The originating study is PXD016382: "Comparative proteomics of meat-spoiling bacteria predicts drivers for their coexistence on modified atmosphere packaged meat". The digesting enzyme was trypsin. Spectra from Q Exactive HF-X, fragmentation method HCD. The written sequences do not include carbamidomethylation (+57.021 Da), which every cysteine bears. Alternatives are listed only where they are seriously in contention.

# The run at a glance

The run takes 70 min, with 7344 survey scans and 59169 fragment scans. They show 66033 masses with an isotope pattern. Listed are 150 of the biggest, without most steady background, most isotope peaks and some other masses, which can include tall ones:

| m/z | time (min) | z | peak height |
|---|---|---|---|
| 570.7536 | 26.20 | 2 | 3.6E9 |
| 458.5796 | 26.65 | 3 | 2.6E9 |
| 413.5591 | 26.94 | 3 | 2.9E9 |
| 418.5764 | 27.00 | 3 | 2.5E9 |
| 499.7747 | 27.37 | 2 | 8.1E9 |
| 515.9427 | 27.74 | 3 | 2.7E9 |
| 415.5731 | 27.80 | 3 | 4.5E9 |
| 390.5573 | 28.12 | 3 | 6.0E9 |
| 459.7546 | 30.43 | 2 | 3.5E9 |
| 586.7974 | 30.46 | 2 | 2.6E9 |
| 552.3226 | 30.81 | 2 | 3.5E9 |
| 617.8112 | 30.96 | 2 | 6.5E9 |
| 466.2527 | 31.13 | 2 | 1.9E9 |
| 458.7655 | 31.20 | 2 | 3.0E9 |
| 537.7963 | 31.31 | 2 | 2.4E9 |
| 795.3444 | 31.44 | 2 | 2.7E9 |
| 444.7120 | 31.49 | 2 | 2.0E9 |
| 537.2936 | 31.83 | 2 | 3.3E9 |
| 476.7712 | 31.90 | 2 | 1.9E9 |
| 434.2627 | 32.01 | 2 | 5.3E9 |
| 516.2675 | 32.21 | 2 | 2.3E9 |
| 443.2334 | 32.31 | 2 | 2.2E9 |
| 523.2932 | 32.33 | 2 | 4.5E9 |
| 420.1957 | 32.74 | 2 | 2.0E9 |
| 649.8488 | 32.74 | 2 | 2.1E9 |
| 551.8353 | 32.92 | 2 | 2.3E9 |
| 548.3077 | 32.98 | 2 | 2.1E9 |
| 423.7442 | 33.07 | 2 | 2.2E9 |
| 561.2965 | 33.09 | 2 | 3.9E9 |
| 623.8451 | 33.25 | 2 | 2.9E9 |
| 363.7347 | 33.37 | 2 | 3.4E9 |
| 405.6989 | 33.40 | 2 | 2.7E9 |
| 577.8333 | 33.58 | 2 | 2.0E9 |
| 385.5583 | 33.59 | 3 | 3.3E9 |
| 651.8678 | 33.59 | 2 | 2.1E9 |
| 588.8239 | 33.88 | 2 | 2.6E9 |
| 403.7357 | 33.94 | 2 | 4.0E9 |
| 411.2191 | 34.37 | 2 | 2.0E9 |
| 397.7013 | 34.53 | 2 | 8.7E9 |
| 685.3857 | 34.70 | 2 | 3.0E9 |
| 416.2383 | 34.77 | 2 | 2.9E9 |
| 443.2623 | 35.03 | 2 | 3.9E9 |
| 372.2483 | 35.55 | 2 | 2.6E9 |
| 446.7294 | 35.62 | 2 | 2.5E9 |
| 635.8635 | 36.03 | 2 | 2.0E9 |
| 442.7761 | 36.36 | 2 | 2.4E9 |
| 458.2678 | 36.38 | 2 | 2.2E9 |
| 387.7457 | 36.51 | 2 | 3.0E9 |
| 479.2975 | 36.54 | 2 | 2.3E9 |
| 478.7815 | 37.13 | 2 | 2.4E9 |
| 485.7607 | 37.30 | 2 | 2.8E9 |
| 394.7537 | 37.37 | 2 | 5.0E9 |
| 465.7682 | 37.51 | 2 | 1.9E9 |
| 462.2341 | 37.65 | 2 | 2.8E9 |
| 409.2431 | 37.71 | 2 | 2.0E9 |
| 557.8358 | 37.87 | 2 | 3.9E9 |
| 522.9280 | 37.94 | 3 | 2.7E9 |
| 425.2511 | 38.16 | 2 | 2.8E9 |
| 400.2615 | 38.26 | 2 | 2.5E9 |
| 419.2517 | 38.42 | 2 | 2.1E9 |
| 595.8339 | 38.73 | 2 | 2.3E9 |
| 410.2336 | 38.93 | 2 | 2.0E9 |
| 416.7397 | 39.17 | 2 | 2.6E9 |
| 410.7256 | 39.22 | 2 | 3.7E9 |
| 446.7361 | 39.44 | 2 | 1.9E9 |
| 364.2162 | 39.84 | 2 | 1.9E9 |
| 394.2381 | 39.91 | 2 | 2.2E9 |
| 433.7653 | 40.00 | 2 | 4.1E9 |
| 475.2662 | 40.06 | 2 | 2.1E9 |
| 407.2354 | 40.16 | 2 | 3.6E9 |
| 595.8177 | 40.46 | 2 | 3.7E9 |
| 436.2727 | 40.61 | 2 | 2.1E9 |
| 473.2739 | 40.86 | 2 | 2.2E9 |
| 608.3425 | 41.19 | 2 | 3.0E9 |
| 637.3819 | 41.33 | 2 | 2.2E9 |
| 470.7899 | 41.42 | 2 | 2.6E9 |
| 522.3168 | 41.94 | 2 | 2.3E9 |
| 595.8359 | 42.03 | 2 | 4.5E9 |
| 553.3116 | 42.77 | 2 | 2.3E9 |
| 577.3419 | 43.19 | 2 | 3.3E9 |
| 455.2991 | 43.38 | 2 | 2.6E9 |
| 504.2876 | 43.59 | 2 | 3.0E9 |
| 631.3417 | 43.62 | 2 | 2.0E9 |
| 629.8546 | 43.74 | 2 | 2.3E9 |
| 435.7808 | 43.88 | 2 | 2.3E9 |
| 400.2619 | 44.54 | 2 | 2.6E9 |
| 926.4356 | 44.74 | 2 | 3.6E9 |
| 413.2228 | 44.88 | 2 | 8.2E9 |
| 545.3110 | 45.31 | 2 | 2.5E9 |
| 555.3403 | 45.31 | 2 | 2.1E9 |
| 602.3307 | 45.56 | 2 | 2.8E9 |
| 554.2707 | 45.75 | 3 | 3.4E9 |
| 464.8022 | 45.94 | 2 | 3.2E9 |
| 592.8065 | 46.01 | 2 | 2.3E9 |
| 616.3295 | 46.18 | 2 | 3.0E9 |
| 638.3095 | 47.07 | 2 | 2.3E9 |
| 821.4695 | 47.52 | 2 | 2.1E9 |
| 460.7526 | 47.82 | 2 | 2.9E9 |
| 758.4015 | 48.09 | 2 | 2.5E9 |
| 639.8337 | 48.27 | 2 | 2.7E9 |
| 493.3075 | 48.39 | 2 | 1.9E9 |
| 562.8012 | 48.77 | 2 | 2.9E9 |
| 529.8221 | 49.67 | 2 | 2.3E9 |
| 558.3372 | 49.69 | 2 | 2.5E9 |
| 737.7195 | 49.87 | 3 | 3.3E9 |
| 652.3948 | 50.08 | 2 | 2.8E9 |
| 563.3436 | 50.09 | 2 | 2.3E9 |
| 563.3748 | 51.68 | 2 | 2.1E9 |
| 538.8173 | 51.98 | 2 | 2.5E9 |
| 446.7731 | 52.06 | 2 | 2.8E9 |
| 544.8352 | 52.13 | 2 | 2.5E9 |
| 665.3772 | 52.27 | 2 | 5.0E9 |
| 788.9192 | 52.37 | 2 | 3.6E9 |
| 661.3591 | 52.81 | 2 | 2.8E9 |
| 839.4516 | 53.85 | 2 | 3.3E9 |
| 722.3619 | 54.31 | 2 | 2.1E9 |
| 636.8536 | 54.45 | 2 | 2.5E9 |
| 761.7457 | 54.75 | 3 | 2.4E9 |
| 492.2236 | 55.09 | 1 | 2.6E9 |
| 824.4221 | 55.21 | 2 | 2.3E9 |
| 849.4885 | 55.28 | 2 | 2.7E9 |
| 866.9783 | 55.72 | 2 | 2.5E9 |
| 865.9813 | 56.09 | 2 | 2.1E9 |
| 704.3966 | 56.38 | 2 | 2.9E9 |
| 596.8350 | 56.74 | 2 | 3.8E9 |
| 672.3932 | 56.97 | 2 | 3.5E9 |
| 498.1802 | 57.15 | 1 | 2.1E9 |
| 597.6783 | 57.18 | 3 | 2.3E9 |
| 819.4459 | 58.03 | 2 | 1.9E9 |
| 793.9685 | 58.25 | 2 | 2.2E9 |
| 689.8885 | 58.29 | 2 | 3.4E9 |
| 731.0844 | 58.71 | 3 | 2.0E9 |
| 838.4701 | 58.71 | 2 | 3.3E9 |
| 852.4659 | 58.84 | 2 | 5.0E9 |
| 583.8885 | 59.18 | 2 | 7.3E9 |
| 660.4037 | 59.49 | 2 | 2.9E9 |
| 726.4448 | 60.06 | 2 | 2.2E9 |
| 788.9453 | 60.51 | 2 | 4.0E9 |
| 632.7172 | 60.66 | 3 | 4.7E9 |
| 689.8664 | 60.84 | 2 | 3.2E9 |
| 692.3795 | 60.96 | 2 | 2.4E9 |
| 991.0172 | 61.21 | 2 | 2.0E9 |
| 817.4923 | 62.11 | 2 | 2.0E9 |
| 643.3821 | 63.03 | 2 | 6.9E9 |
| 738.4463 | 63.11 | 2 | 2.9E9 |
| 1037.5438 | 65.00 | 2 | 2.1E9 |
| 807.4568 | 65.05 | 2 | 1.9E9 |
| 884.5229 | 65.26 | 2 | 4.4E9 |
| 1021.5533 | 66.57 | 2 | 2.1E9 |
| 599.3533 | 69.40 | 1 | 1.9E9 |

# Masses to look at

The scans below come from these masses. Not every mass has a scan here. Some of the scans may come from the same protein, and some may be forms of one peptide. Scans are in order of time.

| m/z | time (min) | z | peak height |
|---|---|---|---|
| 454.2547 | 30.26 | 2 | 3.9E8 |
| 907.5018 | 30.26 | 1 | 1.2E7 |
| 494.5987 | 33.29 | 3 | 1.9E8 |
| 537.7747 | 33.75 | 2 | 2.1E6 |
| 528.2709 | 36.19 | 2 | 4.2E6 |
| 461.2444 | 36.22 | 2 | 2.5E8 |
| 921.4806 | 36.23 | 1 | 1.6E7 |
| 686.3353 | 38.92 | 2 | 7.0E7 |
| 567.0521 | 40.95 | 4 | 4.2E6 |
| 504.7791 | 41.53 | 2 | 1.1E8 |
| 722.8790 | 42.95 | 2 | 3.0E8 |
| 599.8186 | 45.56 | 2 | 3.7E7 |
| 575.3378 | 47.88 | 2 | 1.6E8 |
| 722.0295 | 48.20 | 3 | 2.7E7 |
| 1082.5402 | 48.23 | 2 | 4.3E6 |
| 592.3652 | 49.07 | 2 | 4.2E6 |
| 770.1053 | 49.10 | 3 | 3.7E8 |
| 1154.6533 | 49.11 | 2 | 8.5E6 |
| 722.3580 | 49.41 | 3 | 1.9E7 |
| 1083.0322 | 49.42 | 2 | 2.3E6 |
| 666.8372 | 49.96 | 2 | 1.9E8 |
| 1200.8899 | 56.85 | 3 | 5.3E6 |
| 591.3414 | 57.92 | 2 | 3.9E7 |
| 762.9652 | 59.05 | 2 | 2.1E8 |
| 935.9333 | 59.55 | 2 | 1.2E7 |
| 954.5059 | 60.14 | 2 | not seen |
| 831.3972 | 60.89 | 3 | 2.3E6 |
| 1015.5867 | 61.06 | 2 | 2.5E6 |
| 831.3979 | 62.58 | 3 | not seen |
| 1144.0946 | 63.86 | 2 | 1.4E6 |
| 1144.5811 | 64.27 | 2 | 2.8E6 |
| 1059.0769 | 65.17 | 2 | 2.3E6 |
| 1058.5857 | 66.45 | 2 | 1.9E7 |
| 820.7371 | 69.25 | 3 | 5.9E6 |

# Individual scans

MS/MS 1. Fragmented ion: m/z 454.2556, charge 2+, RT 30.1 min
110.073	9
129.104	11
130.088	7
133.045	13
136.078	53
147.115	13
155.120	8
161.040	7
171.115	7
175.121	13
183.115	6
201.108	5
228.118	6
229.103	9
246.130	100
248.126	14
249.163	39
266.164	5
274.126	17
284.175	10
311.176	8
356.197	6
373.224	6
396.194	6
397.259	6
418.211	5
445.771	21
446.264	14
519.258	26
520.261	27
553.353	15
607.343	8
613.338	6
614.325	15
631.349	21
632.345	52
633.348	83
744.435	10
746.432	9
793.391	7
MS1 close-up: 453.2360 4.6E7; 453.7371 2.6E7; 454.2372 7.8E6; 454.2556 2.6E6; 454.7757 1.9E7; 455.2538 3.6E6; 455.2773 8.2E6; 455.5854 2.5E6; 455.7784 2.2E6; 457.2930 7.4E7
Peak assignments:
129.10  y1-H2O
130.09  y1-NH3
136.08  imm. Y
147.12  y1
249.16  a2
356.20  internal IQN
519.26  b4
613.34  y5-H2O
631.35  y5
632.35  b5
744.44  y6
Suggested sequence: YIQNIEK
How sure: 85%
Alternative assignments: YLQNLEK, probability 15%
Leucine and isoleucine cannot be told apart here.

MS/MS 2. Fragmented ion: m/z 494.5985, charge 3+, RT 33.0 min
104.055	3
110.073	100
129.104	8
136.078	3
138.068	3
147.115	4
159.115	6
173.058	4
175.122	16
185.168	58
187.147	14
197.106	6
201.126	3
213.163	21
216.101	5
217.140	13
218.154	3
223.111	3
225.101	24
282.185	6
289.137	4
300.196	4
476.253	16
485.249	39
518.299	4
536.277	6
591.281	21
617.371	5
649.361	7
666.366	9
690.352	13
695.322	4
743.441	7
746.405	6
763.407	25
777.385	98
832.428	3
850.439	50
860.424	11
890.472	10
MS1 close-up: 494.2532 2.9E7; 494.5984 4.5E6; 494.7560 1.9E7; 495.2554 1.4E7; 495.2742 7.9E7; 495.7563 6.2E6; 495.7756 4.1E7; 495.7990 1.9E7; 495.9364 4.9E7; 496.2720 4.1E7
Peak assignments:
110.07  imm. H
147.12  y1
187.15  a2
666.37  y6
Suggested sequence: TLSQETGVPIHDGK
How sure: 60%

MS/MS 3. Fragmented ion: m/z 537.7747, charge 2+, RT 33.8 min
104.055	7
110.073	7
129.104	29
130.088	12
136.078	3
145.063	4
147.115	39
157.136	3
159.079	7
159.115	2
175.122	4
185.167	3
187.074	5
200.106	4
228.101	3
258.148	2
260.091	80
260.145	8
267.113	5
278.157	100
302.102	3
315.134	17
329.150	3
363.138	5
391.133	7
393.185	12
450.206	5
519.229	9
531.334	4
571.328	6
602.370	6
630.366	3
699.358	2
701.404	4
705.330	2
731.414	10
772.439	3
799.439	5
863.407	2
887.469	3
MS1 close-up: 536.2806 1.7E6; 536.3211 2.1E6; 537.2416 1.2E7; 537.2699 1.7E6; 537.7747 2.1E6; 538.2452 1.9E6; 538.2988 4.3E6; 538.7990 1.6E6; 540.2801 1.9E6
Peak assignments:
159.08  a2
175.12  y1
187.07  b2
302.10  b3
630.37  y5
701.40  y6
772.44  y7
887.47  y8
Suggested sequence: DADAANEVIR selected as M+1
How sure: 80%

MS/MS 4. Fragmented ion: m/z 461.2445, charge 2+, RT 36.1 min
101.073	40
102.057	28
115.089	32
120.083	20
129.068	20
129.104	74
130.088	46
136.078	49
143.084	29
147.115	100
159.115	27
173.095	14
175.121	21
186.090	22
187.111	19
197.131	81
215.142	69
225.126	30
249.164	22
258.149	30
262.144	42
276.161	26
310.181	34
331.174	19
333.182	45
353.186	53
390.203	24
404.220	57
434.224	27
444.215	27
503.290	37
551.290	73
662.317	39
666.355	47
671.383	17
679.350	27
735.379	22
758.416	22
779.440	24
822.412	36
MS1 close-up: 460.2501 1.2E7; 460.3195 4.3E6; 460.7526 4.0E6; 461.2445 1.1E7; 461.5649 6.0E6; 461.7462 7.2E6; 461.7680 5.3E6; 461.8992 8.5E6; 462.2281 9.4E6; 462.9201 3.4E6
Peak assignments:
101.07  imm. Q
102.06  a1
115.09  internal AA-CO
120.08  imm. F
129.10  y1-H2O
130.09  y1-NH3
143.08  internal AA
147.12  y1
215.14  a2
225.13  b2-H2O
262.14  y2
331.17  y6-H2O^2
333.18  y3
353.19  b3-H2O
404.22  y4
551.29  y5
679.35  y6
Suggested sequence: ELQFAADK
How sure: 99%

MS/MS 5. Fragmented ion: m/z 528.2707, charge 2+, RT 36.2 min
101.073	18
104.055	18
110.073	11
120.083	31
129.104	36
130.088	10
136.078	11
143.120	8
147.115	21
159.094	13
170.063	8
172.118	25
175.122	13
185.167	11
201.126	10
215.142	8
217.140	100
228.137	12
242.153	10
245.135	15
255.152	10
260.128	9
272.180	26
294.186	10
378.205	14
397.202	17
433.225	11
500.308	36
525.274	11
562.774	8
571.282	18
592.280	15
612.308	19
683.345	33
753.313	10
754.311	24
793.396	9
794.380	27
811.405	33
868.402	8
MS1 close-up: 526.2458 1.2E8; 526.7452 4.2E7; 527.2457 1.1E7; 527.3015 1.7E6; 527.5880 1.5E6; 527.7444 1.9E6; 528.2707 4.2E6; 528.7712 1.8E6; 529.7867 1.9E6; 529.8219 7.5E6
Peak assignments:
101.07  imm. Q
104.06  imm. M
120.08  imm. F
129.10  y1-H2O
130.09  y1-NH3
147.12  y1
217.14  a2
242.15  internal IQ
245.14  b2
378.21  y4
397.20  y8-H2O^2
525.27  y5
612.31  y6
683.35  y7
793.40  y8-H2O
794.38  y8-NH3
811.41  y8
Suggested sequence: MIQASFGSSK
How sure: 99%

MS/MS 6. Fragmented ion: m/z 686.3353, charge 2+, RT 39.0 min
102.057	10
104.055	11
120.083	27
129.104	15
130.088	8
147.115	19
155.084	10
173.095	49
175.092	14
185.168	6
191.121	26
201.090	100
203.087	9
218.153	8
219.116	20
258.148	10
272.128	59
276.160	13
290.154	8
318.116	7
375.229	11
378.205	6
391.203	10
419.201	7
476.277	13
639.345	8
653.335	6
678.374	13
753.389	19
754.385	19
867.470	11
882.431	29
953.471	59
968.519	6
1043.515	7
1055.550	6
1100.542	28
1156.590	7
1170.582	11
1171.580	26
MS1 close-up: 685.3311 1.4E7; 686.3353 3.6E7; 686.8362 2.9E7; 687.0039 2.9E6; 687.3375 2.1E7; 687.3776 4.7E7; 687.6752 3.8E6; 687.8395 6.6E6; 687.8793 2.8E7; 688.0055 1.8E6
Peak assignments:
102.06  imm. E
120.08  imm. F
129.10  y1-H2O
130.09  y1-NH3
147.12  y1
173.10  a2
191.12  internal AF-CO
201.09  b2
219.12  internal AF
258.15  y2-H2O
272.13  b3
276.16  y2
290.15  internal AFA
375.23  y3
391.20  a4
419.20  b4
476.28  y4
639.35  y5
753.39  y6
882.43  y7
953.47  y8
1100.54  y9
1171.58  y10
Suggested sequence: AEAFAENYTVEK
How sure: 99%
Another precursor seems to contribute: MADSTLTFQSGSK (2+, m/z 686.83): b2 203.09, b3 318.12, y4 378.21, y6 653.34, y7 754.39, y8 867.47, y9 968.52, y10 1055.55, y11 1170.58

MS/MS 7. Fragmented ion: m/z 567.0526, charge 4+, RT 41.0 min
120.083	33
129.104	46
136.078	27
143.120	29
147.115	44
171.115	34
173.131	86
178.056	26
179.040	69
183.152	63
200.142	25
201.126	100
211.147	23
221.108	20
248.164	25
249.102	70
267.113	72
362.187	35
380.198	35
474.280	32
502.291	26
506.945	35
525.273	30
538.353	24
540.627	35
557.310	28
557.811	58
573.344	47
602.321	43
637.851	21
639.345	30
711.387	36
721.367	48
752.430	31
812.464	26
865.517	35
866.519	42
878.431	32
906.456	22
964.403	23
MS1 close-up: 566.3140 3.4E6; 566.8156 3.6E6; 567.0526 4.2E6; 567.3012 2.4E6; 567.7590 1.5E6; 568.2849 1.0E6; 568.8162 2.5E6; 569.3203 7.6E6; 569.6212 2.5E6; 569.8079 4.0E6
Peak assignments:
129.10  y1-H2O
147.12  y1
173.13  a2
200.14  y2-H2O
201.13  b2
525.27  internal PIAQD
602.32  y6
721.37  y13^2
812.46  y8
878.43  y16^2
Suggested sequence: SLVPIAQDPHEHEPLPADTAK
How sure: 90%

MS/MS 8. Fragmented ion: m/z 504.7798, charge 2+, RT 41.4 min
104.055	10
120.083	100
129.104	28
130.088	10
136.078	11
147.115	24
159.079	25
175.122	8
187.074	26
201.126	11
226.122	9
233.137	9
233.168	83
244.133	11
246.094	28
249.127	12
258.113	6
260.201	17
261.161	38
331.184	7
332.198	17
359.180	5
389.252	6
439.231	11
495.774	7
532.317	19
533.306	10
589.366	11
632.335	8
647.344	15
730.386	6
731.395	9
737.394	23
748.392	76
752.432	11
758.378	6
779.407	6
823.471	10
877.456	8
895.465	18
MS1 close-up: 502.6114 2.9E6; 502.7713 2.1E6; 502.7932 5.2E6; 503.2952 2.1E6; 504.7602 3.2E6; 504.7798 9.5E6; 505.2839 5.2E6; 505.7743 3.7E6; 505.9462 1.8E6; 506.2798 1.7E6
Peak assignments:
120.08  imm. F
129.10  y1-H2O
130.09  y1-NH3
147.12  y1
201.13  internal SL
233.17  a2
244.13  y2-NH3
249.13  internal FT
261.16  b2
332.20  y3
439.23  y8-H2O^2
495.77  p-H2O^2
532.32  y5
647.34  y6
730.39  b7-H2O
748.39  b7
877.46  y8-H2O
895.47  y8
Suggested sequence: LFTDSLANK
How sure: 99%

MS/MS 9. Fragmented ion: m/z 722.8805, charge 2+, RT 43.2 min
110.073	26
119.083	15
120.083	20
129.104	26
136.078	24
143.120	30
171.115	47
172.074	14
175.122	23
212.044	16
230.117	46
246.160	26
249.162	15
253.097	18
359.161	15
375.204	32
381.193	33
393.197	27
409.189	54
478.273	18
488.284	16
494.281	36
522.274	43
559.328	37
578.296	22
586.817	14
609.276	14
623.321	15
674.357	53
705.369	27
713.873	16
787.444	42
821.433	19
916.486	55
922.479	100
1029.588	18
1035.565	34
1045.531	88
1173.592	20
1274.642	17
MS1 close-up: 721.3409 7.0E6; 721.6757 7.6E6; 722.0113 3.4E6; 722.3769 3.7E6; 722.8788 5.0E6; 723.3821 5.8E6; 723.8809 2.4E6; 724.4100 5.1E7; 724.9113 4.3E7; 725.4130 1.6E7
Peak assignments:
143.12  a2
171.12  b2
175.12  y1
230.12  internal TQ
246.16  y2
359.16  internal TQE
375.20  y3
559.33  y5
578.30  y10-H2O^2
674.36  y6
713.87  p-H2O^2
787.44  y7
916.49  y8
1045.53  y9
1173.59  y10
1274.64  y11
Suggested sequence: VATQEELDAIEAR
How sure: 99%

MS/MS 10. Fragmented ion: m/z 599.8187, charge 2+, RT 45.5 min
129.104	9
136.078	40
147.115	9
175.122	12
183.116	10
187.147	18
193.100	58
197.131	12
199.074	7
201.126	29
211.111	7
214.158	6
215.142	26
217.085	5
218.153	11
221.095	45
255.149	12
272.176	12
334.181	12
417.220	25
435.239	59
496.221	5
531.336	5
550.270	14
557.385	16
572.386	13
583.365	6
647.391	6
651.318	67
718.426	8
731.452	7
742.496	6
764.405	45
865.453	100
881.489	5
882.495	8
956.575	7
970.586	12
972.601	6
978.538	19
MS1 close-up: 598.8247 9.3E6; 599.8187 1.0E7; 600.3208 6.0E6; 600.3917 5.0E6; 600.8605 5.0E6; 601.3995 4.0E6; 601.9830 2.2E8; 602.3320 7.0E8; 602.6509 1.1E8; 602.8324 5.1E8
Peak assignments:
136.08  imm. Y
175.12  y1
187.15  internal IT-CO
193.10  a2
197.13  internal IT-H2O
199.07  internal TD-H2O
215.14  internal IT
217.09  internal TD
221.10  b2
255.15  y2-NH3
272.18  y2
334.18  b3
417.22  b4-H2O
435.24  y3
550.27  y4
651.32  y5
764.41  y6
865.45  y7
978.54  y8
Suggested sequence: GYITITDYPR
How sure: 99%

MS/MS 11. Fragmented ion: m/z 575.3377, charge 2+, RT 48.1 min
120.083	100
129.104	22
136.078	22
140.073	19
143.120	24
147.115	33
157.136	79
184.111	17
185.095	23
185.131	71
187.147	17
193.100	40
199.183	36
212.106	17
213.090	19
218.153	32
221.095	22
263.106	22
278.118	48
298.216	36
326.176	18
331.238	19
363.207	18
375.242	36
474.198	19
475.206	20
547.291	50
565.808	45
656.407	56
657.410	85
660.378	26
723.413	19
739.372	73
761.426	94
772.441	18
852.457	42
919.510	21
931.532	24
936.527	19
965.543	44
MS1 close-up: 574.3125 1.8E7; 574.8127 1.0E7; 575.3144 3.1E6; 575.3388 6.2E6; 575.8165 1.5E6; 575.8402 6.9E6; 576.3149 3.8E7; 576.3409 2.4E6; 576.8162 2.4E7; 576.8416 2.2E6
Peak assignments:
120.08  imm. F
129.10  y1-H2O
147.12  y1
157.14  a2
185.13  b2
298.22  b3
739.37  y7
852.46  y8
965.54  y9
Suggested sequence: AILITSEGAFK
How sure: 90%

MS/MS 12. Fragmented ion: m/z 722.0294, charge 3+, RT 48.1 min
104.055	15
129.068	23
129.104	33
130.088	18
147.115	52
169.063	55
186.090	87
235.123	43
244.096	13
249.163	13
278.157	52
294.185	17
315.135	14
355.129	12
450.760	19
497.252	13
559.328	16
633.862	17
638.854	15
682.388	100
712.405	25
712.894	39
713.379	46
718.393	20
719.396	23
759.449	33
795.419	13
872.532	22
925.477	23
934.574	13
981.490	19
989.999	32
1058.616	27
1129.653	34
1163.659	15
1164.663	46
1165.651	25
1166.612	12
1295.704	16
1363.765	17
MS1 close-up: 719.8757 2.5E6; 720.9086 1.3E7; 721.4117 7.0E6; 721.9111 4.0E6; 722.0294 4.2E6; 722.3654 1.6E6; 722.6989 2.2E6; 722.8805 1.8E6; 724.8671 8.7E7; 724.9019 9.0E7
Peak assignments:
129.10  y1-H2O
130.09  y1-NH3
147.12  y1
169.06  b2-NH3
186.09  b2
235.12  internal PH
244.10  internal EN
315.14  b3
559.33  y5
633.86  y11^2
682.39  y12^2
759.45  y7
795.42  y14-NH3^2
872.53  y8
925.48  y16^2
981.49  y17-NH3^2
990.00  y17^2
1058.62  y9
1129.65  y10
1363.77  y12
Suggested sequence: GQENEQDPHAWLSIQNGIK
How sure: 99%

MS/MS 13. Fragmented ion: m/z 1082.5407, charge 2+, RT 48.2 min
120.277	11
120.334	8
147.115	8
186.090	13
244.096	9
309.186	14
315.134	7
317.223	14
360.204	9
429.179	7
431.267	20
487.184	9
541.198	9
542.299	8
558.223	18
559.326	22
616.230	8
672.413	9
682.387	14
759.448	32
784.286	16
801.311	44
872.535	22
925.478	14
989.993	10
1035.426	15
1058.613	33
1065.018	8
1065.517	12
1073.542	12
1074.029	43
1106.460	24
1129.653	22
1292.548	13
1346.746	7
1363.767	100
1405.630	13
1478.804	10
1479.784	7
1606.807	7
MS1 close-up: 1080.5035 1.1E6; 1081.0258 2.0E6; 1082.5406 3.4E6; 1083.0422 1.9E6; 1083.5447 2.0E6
Same neutral mass as scan 12, in a different charge state and at about the same time. Recurring here: that scan's y7, y8, y9, y10, y12, y12^2, y16^2 and y17^2.
Peak assignments:
147.12  y1
186.09  b2
244.10  internal EN
315.13  b3
317.22  y3
429.18  b4
431.27  y4
487.18  internal NEQD
541.20  b5-NH3
542.30  y5-NH3
558.22  b5
559.33  y5
672.41  y6
682.39  y12^2
759.45  y7
784.29  b7-NH3
801.31  b7
872.54  y8
925.48  y16^2
989.99  y17^2
1035.43  b9
1058.61  y9
1073.54  p-H2O^2
1074.03  p-NH3^2
1106.46  b10
1129.65  y10
1292.55  b11
1346.75  y12-NH3
1363.77  y12
1405.63  b12
1478.80  y13
Suggested sequence: GQENEQDPHAWLSIQNGIK
How sure: 99%

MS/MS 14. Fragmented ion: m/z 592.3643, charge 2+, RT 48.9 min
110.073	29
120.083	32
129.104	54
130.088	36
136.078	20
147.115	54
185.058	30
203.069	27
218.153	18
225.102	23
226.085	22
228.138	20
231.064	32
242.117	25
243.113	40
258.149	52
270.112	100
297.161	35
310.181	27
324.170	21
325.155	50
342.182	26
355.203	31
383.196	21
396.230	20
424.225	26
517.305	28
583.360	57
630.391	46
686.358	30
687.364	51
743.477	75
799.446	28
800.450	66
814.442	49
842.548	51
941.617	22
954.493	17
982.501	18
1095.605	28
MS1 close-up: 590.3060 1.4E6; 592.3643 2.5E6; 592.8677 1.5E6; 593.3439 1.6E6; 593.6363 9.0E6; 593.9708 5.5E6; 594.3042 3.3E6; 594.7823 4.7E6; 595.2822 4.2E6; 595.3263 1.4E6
Peak assignments:
129.10  y1-H2O
130.09  y1-NH3
147.12  y1
225.10  b2-H2O
226.09  b2-NH3
243.11  b2
324.17  b3-H2O
325.16  b3-NH3
342.18  b3
424.23  b4-NH3
517.31  y4
583.36  p-H2O^2
630.39  y5
743.48  y6
842.55  y7
941.62  y8
Suggested sequence: QNVVLLEQIK
How sure: 99%

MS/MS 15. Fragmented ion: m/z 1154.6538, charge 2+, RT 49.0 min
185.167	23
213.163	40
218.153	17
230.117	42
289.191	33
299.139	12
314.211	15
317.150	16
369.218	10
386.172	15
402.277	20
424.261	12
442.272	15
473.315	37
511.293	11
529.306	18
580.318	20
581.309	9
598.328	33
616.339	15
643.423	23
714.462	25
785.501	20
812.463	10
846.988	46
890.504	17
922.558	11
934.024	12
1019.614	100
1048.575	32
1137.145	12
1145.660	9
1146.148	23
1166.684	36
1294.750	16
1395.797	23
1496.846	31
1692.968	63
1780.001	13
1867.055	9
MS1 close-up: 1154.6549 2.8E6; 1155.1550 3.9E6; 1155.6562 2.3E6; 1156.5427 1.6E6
Peak assignments:
185.17  a2
213.16  b2
218.15  y2
230.12  internal TQ
289.19  y3
299.14  internal TQS-H2O
314.21  b3
317.15  internal TQS
402.28  y4
424.26  b4-H2O
442.27  b4
473.32  y5
511.29  b5-H2O
529.31  b5
598.33  b6-H2O
616.34  b6
643.42  y7
714.46  y8
785.50  y9
812.46  b8
846.99  y17^2
890.50  y18^2
922.56  y10
934.02  y19^2
1019.61  y11
1048.58  y21^2
1146.15  p-NH3^2
1166.68  y12
1294.75  y13
1395.80  y14
1496.85  y15
1692.97  y17
1780.00  y18
Suggested sequence: IVTQSSPVTTQFPHAAGIALAAK
How sure: 99%

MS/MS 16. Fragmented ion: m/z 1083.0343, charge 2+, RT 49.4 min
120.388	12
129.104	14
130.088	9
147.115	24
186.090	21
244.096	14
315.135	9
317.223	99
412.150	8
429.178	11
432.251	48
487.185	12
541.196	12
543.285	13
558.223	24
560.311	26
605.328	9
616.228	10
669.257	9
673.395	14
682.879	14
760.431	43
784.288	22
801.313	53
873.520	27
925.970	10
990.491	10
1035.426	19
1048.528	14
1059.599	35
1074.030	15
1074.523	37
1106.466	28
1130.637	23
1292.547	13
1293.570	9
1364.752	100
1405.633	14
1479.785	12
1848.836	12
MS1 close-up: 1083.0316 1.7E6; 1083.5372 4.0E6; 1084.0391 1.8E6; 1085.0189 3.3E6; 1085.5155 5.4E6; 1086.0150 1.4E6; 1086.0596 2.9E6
Against scan 13, this peptide measures about 0.99 Da heavier. Shared peaks include that scan's b5, b7, b9, b10, b11, b12, y1 and y3. Moved by the same mass: that scan's y4 to 432.25, y5 to 560.31, y6 to 673.40, y7 to 760.43, y8 to 873.52.
Peak assignments:
129.10  y1-H2O
130.09  y1-NH3
147.12  y1
186.09  b2
244.10  internal EN
315.14  b3
317.22  y3
412.15  b4-NH3
429.18  b4
432.25  y4
487.19  internal NEQD
541.20  b5-NH3
543.29  y5-NH3
558.22  b5
560.31  y5
605.33  internal PHAWL
669.26  b6-NH3
673.40  y6
682.88  y12^2
760.43  y7
784.29  b7-NH3
801.31  b7
873.52  y8
925.97  y16^2
990.49  y17^2
1035.43  b9
1059.60  y9
1074.03  p-H2O^2
1074.52  p-NH3^2
1106.47  b10
1130.64  y10
1292.55  b11
1364.75  y12
1405.63  b12
1479.79  y13
1848.84  b16
Suggested sequence: GQENEQDPHAWLSIQN[Deamidated]GIK
How sure: 99%

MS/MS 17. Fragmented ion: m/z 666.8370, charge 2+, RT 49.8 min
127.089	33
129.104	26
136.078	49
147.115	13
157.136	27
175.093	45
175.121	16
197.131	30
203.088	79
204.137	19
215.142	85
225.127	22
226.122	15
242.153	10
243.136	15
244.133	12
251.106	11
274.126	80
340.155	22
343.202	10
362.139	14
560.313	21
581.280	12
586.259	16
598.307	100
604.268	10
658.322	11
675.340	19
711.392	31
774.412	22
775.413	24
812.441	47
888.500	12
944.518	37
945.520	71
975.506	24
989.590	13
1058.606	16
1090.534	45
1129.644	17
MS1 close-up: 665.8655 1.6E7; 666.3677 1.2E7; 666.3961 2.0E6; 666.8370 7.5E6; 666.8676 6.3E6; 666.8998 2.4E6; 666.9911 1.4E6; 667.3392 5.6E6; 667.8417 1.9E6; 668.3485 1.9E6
Peak assignments:
136.08  imm. Y
175.12  y1
215.14  a2
225.13  b2-H2O
243.14  b2
340.16  b3-H2O
581.28  y4-NH3
598.31  y4
604.27  b5-H2O
658.32  p-NH3^2
711.39  y5
812.44  y6
975.51  y7
1090.53  y8
Suggested sequence: EIDYTLPYYR
How sure: 99%

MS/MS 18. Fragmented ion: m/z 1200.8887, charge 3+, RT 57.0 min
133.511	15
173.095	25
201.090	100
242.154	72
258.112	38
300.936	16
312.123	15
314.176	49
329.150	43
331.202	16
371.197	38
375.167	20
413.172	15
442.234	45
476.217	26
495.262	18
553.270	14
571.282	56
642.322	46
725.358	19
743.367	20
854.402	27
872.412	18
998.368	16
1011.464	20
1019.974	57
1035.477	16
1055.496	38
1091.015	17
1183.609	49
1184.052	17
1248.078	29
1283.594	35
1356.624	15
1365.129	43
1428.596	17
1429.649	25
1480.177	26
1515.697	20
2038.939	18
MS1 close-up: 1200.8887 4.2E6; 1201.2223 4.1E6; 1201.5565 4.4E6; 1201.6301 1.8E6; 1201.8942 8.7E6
Peak assignments:
173.10  a2
201.09  b2
242.15  internal IQ
258.11  internal QE
314.18  b3
329.15  internal QEA
371.20  internal EIQ
375.17  y4
442.23  b4
476.22  y5
553.27  b5-H2O
571.28  b5
642.32  b6
725.36  b7-H2O
743.37  b7
854.40  b8-H2O
872.41  b8
1011.46  y19-NH3^2
1019.97  y19^2
1035.48  b9
1055.50  y20^2
1091.02  y21^2
1248.08  y24^2
1283.59  y25^2
1356.62  y26-NH3^2
1365.13  y26^2
1428.60  y13
1429.65  y27^2
1480.18  y28^2
1515.70  y29^2
2038.94  y19
Suggested sequence: AEIQEATEYAENAAAPAVETLGHHVYDEDTQGGN
How sure: 99%

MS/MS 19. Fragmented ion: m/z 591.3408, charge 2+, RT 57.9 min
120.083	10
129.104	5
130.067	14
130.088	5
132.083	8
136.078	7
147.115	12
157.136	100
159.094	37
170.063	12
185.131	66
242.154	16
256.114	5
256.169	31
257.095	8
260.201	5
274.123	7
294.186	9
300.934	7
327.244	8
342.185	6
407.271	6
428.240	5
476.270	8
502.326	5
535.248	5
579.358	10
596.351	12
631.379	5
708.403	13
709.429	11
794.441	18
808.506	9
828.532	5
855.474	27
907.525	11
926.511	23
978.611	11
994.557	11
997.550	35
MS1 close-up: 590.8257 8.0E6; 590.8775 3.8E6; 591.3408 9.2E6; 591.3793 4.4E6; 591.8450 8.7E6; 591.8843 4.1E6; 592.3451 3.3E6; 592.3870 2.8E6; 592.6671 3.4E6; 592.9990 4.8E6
Peak assignments:
120.08  imm. F
129.10  y1-H2O
130.09  y1-NH3
147.12  y1
157.14  a2
185.13  b2
256.17  b3
294.19  y2
407.27  y3
428.24  y7^2
579.36  y5
708.40  y6
855.47  y7
926.51  y8
997.55  y9
Suggested sequence: ALAAFETALFK
How sure: 99%
Another precursor seems to contribute: WSIYEELIK (2+, m/z 590.83): y2 260.20, b2 274.12, y5 631.38, y6 794.44, y7 907.53, y8 994.56

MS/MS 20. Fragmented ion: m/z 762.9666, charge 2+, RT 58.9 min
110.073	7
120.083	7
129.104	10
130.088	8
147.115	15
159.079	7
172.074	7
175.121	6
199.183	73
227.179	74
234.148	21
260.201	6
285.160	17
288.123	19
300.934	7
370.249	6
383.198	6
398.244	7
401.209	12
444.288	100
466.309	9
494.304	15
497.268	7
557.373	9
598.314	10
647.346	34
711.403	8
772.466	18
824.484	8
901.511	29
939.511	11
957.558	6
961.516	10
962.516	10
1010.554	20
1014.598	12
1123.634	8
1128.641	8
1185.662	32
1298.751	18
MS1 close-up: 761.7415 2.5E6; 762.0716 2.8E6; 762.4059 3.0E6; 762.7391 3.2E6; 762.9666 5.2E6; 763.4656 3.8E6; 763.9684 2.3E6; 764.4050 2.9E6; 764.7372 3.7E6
Peak assignments:
129.10  y1-H2O
130.09  y1-NH3
147.12  y1
172.07  internal GN
199.18  a2
227.18  b2
234.15  y2
285.16  internal LGN
398.24  internal LLGN
444.29  y4
494.30  b5-NH3
557.37  y5
772.47  y7
901.51  y8
1014.60  y9
1128.64  y10
1185.66  y11
1298.75  y12
Suggested sequence: LLLGNLENTLPLSK
How sure: 99%

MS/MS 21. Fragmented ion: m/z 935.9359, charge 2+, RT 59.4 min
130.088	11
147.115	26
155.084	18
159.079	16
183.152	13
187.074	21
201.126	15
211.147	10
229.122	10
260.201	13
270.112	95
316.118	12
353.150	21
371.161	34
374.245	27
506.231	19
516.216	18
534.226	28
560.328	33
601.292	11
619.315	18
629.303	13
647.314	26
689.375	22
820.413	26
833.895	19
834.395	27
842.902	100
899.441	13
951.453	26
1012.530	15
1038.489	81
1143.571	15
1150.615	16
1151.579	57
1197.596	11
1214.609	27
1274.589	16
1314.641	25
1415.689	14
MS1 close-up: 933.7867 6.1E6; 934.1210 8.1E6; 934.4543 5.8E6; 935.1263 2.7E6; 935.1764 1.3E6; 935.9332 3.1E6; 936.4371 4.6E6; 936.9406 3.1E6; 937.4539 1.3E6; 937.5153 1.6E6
Peak assignments:
130.09  y1-NH3
147.12  y1
155.08  internal PG
159.08  a2
187.07  b2
201.13  internal LS
260.20  y2
270.11  internal PGD
371.16  internal PGDT
374.25  y3
534.23  internal PGDTY
560.33  y4
647.31  internal PGDTYL
689.38  y5
820.41  y6
833.90  y14-H2O^2
834.40  y14-NH3^2
842.90  y14^2
951.45  y7
1038.49  y8
1151.58  y9
1314.64  y10
1415.69  y11
Suggested sequence: GEPGDTYLSMMEWNIK
How sure: 99%

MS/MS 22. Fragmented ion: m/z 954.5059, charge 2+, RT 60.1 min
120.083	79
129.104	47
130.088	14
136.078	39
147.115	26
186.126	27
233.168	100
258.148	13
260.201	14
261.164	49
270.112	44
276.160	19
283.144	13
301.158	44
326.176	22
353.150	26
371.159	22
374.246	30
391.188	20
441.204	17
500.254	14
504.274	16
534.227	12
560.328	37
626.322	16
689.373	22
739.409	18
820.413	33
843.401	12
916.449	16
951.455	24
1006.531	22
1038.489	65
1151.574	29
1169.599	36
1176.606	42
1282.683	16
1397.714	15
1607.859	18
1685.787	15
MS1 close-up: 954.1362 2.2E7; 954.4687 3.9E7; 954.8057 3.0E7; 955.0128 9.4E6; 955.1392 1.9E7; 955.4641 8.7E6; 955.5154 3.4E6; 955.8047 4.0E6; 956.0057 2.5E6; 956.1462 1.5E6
Peak assignments:
120.08  imm. F
129.10  y1-H2O
130.09  y1-NH3
136.08  imm. Y
147.12  y1
186.13  b2
258.15  y2-H2O
276.16  y2
283.14  b3-H2O
301.16  b3
326.18  internal DPL
391.19  y3
441.20  internal DPLD
504.27  y4
626.32  b6
739.41  b7
1006.53  y8
1169.60  y9
1282.68  y10
1397.71  y11
1607.86  y13
Suggested sequence: GKDPLDIYFNQLLDEK
How sure: 99%

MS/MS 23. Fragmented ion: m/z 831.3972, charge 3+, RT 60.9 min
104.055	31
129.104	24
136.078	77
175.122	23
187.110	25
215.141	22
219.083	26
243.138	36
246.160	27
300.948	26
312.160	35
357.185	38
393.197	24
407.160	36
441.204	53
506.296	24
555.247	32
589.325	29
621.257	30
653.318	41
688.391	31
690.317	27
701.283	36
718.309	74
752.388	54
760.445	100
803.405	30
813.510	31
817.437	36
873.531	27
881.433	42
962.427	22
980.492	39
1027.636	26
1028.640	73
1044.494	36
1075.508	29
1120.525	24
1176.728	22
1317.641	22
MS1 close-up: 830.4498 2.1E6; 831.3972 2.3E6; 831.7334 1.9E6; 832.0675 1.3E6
Peak assignments:
104.06  imm. M
136.08  imm. Y
175.12  y1
219.08  a2
246.16  y2
393.20  y3
653.32  y5
688.39  y6-CH4SO
752.39  y6
817.44  y7-CH4SO
881.43  y7
962.43  b8
1044.49  y8
1075.51  b9
1317.64  b11
Suggested sequence: DMELDKETLLEMYEVM[Oxidation]LM[Oxidation]AR
How sure: 99%

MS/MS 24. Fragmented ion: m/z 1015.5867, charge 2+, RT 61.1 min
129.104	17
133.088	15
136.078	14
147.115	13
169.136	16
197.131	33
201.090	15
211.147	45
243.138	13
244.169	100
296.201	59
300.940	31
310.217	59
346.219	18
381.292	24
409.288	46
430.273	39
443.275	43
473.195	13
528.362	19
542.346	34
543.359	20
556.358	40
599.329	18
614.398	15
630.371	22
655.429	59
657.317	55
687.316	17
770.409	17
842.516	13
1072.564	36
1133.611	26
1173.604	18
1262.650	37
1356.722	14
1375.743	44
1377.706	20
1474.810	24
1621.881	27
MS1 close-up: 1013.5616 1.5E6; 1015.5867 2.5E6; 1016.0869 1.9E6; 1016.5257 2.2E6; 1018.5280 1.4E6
Peak assignments:
129.10  y1-H2O
136.08  imm. Y
147.12  y1
169.14  internal PV-CO
197.13  internal PV
211.15  b2
243.14  internal IE
244.17  y2
296.20  internal PVV
310.22  b3
346.22  internal VVF
381.29  a4
409.29  b4
430.27  y4
443.28  internal PVVF
528.36  a5
542.35  internal PVVFV
543.36  y5
556.36  b5
614.40  y6
655.43  b6
1133.61  y10
1262.65  y11
1375.74  y12
1474.81  y13
1621.88  y14
Suggested sequence: LPVVFVIENNQYAISVPK
How sure: 99%

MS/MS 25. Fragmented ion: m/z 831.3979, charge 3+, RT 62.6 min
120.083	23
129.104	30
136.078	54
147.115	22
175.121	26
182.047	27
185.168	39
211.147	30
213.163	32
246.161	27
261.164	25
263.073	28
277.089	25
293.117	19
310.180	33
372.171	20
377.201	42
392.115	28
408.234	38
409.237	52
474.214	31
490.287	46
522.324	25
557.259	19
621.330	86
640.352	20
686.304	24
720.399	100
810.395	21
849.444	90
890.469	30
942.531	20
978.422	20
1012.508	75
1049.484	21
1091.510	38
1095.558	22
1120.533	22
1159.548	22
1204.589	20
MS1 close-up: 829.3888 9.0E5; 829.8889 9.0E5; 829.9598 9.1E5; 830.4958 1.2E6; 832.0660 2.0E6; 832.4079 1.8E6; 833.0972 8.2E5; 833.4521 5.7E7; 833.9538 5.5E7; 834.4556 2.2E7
Peak assignments:
136.08  imm. Y
175.12  y1
246.16  y2
263.07  b2
277.09  internal M[Oxidation]E
293.12  internal YE
377.20  y3
392.12  b3
490.29  y4
621.33  y5
720.40  y6
849.44  y7
978.42  b8
1012.51  y8
1049.48  b17-H2O^2
1091.51  b9
1159.55  y9
1204.59  b10
Suggested sequence: DM[Oxidation]ELDKETLLEM[Oxidation]YEVMLMAR
How sure: 99%

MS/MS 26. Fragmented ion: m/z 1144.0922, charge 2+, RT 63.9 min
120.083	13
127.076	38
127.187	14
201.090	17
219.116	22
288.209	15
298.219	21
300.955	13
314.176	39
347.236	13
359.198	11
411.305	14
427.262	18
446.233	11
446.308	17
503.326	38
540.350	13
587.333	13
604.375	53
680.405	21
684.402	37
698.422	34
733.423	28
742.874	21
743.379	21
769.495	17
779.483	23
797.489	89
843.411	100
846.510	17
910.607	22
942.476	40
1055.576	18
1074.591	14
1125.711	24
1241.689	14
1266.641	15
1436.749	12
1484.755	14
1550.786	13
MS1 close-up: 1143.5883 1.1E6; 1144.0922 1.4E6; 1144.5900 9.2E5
Peak assignments:
120.08  imm. F
201.09  b2
314.18  b3
427.26  b4
1550.79  y14
Suggested sequence: AELIFYNGLNLETGNGWFTK
How sure: 60%

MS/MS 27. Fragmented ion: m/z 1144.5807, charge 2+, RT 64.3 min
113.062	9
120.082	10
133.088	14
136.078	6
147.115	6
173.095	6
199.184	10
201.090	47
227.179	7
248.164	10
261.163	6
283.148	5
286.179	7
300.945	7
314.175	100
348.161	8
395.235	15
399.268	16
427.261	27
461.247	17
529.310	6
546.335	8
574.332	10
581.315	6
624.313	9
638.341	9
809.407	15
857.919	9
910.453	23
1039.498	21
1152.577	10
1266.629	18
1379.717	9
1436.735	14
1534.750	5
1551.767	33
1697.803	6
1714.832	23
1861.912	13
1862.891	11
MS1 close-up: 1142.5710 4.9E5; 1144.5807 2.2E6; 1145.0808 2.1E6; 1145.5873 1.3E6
Peak assignments:
120.08  imm. F
136.08  imm. Y
147.12  y1
173.10  a2
199.18  internal LI-CO
201.09  b2
227.18  internal LI
248.16  y2
261.16  internal IF
286.18  a3
314.18  b3
395.24  y3
399.27  a4
427.26  b4
546.34  a5
574.33  b5
581.32  y4
638.34  y5
809.41  y7
857.92  y15^2
910.45  y8
1039.50  y9
1152.58  y10
1266.63  y11
1379.72  y12
1436.74  y13
1534.75  y14-NH3
1551.77  y14
1697.80  y15-NH3
1714.83  y15
1861.91  y16
Suggested sequence: AELIFYN[Deamidated]GLNLETGNGWFTK
How sure: 99%

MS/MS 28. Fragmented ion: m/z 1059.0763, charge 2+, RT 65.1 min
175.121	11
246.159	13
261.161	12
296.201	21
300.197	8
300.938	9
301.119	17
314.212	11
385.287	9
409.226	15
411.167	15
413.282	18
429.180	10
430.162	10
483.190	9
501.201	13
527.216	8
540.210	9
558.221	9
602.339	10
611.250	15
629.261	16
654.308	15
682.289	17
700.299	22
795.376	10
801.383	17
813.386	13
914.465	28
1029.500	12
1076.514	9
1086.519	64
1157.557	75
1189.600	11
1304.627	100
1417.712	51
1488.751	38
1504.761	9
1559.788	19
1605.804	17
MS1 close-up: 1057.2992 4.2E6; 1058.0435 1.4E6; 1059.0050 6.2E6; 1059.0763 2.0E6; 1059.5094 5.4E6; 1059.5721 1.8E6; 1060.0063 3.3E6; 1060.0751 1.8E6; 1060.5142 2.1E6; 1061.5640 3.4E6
Peak assignments:
261.16  y3
296.20  b3-H2O
314.21  b3
385.29  a4
413.28  b4
602.34  y6
1076.51  y10
1189.60  y11
1504.76  y14
1605.80  y15
Suggested sequence: LSIVVTN[Deamidated]SILEDMVNQVGGK
How sure: 85%

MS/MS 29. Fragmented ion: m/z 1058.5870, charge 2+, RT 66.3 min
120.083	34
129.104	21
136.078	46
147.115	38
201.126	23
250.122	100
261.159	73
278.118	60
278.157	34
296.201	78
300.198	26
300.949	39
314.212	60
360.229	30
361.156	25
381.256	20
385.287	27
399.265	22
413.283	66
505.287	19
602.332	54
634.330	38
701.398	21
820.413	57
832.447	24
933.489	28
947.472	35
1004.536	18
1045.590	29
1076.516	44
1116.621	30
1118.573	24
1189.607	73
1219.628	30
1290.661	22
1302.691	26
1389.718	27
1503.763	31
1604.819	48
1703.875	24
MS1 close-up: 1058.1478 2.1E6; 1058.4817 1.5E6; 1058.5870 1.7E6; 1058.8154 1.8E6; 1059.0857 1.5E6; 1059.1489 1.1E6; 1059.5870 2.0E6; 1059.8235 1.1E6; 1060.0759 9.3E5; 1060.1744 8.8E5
Relative to scan 28, the neutral mass is about 0.98 Da lighter. Recurring here: that scan's b3, b4, y3, y6, y10 and y11. Shifted by that mass: scan 28's y14 to 1503.76, y15 to 1604.82.
Peak assignments:
129.10  y1-H2O
147.12  y1
201.13  b2
261.16  y3
296.20  b3-H2O
300.20  internal SIV
314.21  b3
360.23  y4
385.29  a4
399.27  internal SIVV
413.28  b4
602.33  y6
701.40  y7
832.45  y8
947.47  y9
1076.52  y10
1189.61  y11
1302.69  y12
1389.72  y13
1503.76  y14
1604.82  y15
1703.88  y16
Suggested sequence: LSIVVTNSILEDMVNQVGGK
How sure: 99%

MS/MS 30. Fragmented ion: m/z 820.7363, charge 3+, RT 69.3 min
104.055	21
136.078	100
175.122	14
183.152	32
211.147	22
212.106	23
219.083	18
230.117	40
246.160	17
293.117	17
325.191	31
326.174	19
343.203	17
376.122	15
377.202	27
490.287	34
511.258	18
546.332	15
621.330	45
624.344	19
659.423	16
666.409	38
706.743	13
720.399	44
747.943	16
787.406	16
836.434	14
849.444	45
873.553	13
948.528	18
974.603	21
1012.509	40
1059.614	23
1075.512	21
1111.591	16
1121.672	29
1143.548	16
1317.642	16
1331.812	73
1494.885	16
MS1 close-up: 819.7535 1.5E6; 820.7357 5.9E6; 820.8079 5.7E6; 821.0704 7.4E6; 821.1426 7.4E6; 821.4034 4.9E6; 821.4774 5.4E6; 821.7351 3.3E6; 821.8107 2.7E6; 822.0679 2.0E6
Relative to scan 23, this peptide measures about 31.98 Da lighter. The peaks in common include that scan's b9, b11, y1 and y2. Shifted by that mass: that scan's y5 to 621.33, y6 to 720.40, y7 to 849.44, y8 to 1012.51.
Peak assignments:
104.06  imm. M
136.08  imm. Y
175.12  y1
219.08  a2
246.16  y2
293.12  internal YE
376.12  b3
377.20  y3
490.29  y4
621.33  y5
720.40  y6
849.44  y7
1012.51  y8
1075.51  b9
1143.55  y9
1317.64  b11
Suggested sequence: DMELDKETLLEMYEVMLMAR
How sure: 99%
Another precursor seems to contribute: QTLPLDNALYPIFTTILAAEKK (3+, m/z 820.81): b2 230.12, b3 343.20, y5 546.33, y6 659.42, y8 873.55, y9 974.60, y10 1121.67, y12 1331.81, y13 1494.89

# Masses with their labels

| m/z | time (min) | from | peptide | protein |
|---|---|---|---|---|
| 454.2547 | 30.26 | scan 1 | YIQNIEK | Metal ABC transporter substrate-binding protein (A0A1D2LM45) |
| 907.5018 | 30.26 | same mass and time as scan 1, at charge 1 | YIQNIEK | Metal ABC transporter substrate-binding protein (A0A1D2LM45) |
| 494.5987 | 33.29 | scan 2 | TLSQETGVPIHDGK (uncertain) | Metal ABC transporter substrate-binding protein (A0A1D2LM45), if the peptide is right |
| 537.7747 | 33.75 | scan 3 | DADAANEVIR selected as M+1 (uncertain) | phoU, if the peptide is right |
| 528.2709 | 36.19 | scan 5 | MIQASFGSSK | Putative oxidoreductase, NAD-binding domain protein (A0A2X0S8Z2) |
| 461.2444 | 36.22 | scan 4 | ELQFAADK | bkdAA |
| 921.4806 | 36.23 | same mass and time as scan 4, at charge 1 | ELQFAADK | bkdAA |
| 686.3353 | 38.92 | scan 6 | AEAFAENYTVEK | Putative oxidoreductase, NAD-binding domain protein (A0A2X0S8Z2) |
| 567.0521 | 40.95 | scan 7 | SLVPIAQDPHEHEPLPADTAK | Metal ABC transporter substrate-binding protein (A0A1D2LM45) |
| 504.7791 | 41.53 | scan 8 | LFTDSLANK | Metal ABC transporter substrate-binding protein (A0A1D2LM45) |
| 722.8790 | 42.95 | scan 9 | VATQEELDAIEAR | bkdAA |
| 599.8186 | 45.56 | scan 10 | GYITITDYPR | Putative oxidoreductase, NAD-binding domain protein (A0A2X0S8Z2) |
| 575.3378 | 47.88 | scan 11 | AILITSEGAFK | Metal ABC transporter substrate-binding protein (A0A1D2LM45) |
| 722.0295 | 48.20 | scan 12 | GQENEQDPHAWLSIQNGIK | Metal ABC transporter substrate-binding protein (A0A1D2LM45) |
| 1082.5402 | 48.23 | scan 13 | GQENEQDPHAWLSIQNGIK | Metal ABC transporter substrate-binding protein (A0A1D2LM45) |
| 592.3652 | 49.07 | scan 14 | QNVVLLEQIK | Magnesium transporter CorA (A0A1D2L4P8) |
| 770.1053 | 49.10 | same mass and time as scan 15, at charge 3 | IVTQSSPVTTQFPHAAGIALAAK | bkdAA |
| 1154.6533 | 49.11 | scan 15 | IVTQSSPVTTQFPHAAGIALAAK | bkdAA |
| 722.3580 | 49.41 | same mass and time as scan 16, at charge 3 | GQENEQDPHAWLSIQN[Deamidated]GIK | Metal ABC transporter substrate-binding protein (A0A1D2LM45) |
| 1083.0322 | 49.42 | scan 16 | GQENEQDPHAWLSIQN[Deamidated]GIK | Metal ABC transporter substrate-binding protein (A0A1D2LM45) |
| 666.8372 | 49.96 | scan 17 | EIDYTLPYYR | bkdAA |
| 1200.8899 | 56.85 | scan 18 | AEIQEATEYAENAAAPAVETLGHHVYDEDTQGGN | bkdAA |
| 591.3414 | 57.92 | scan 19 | ALAAFETALFK | Phage tail protein (A0A1D2K9D6) |
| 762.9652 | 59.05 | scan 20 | LLLGNLENTLPLSK | Putative oxidoreductase, NAD-binding domain protein (A0A2X0S8Z2) |
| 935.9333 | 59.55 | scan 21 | GEPGDTYLSMMEWNIK | Metal ABC transporter substrate-binding protein (A0A1D2LM45) |
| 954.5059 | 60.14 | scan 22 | GKDPLDIYFNQLLDEK | bkdAA |
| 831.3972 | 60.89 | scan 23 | DMELDKETLLEMYEVM[Oxidation]LM[Oxidation]AR | bkdAA |
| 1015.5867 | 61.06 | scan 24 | LPVVFVIENNQYAISVPK | bkdAA |
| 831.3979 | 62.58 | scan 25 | DM[Oxidation]ELDKETLLEM[Oxidation]YEVMLMAR | bkdAA |
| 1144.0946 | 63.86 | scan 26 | AELIFYNGLNLETGNGWFTK (uncertain) | Metal ABC transporter substrate-binding protein (A0A1D2LM45), if the peptide is right |
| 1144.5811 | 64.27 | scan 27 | AELIFYN[Deamidated]GLNLETGNGWFTK | Metal ABC transporter substrate-binding protein (A0A1D2LM45) |
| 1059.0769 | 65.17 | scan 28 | LSIVVTN[Deamidated]SILEDMVNQVGGK | Metal ABC transporter substrate-binding protein (A0A1D2LM45) |
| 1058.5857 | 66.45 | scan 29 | LSIVVTNSILEDMVNQVGGK | Metal ABC transporter substrate-binding protein (A0A1D2LM45) |
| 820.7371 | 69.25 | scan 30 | DMELDKETLLEMYEVMLMAR | bkdAA |

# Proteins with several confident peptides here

- Scans 1, 7, 8, 11, 12, 13, 16, 21, 27, 28 and 29: 8 peptides of Metal ABC transporter substrate-binding protein (BTBSAS_40079, A0A1D2LM45). These scans cover residues 40-59, 65-85, 89-108, 139-164, 207-217 and 286-310 of its 318 residues. Scans 2 and 26 may belong here too.
- Scans 4, 9, 15, 17, 18, 22, 23, 24, 25 and 30: 8 peptides of 2-oxoisovalerate dehydrogenase subunit alpha (bkdAA, A0A2X0QP21). These scans cover residues 15-34, 72-81, 125-147, 181-206, 279-307 and 310-343 of its 343 residues.
- Scans 5, 6, 10 and 20: 4 peptides of Putative oxidoreductase, NAD-binding domain protein (BTBSAS_40125, A0A2X0S8Z2). These scans cover residues 48-59, 155-164, 252-261 and 296-309 of its 331 residues.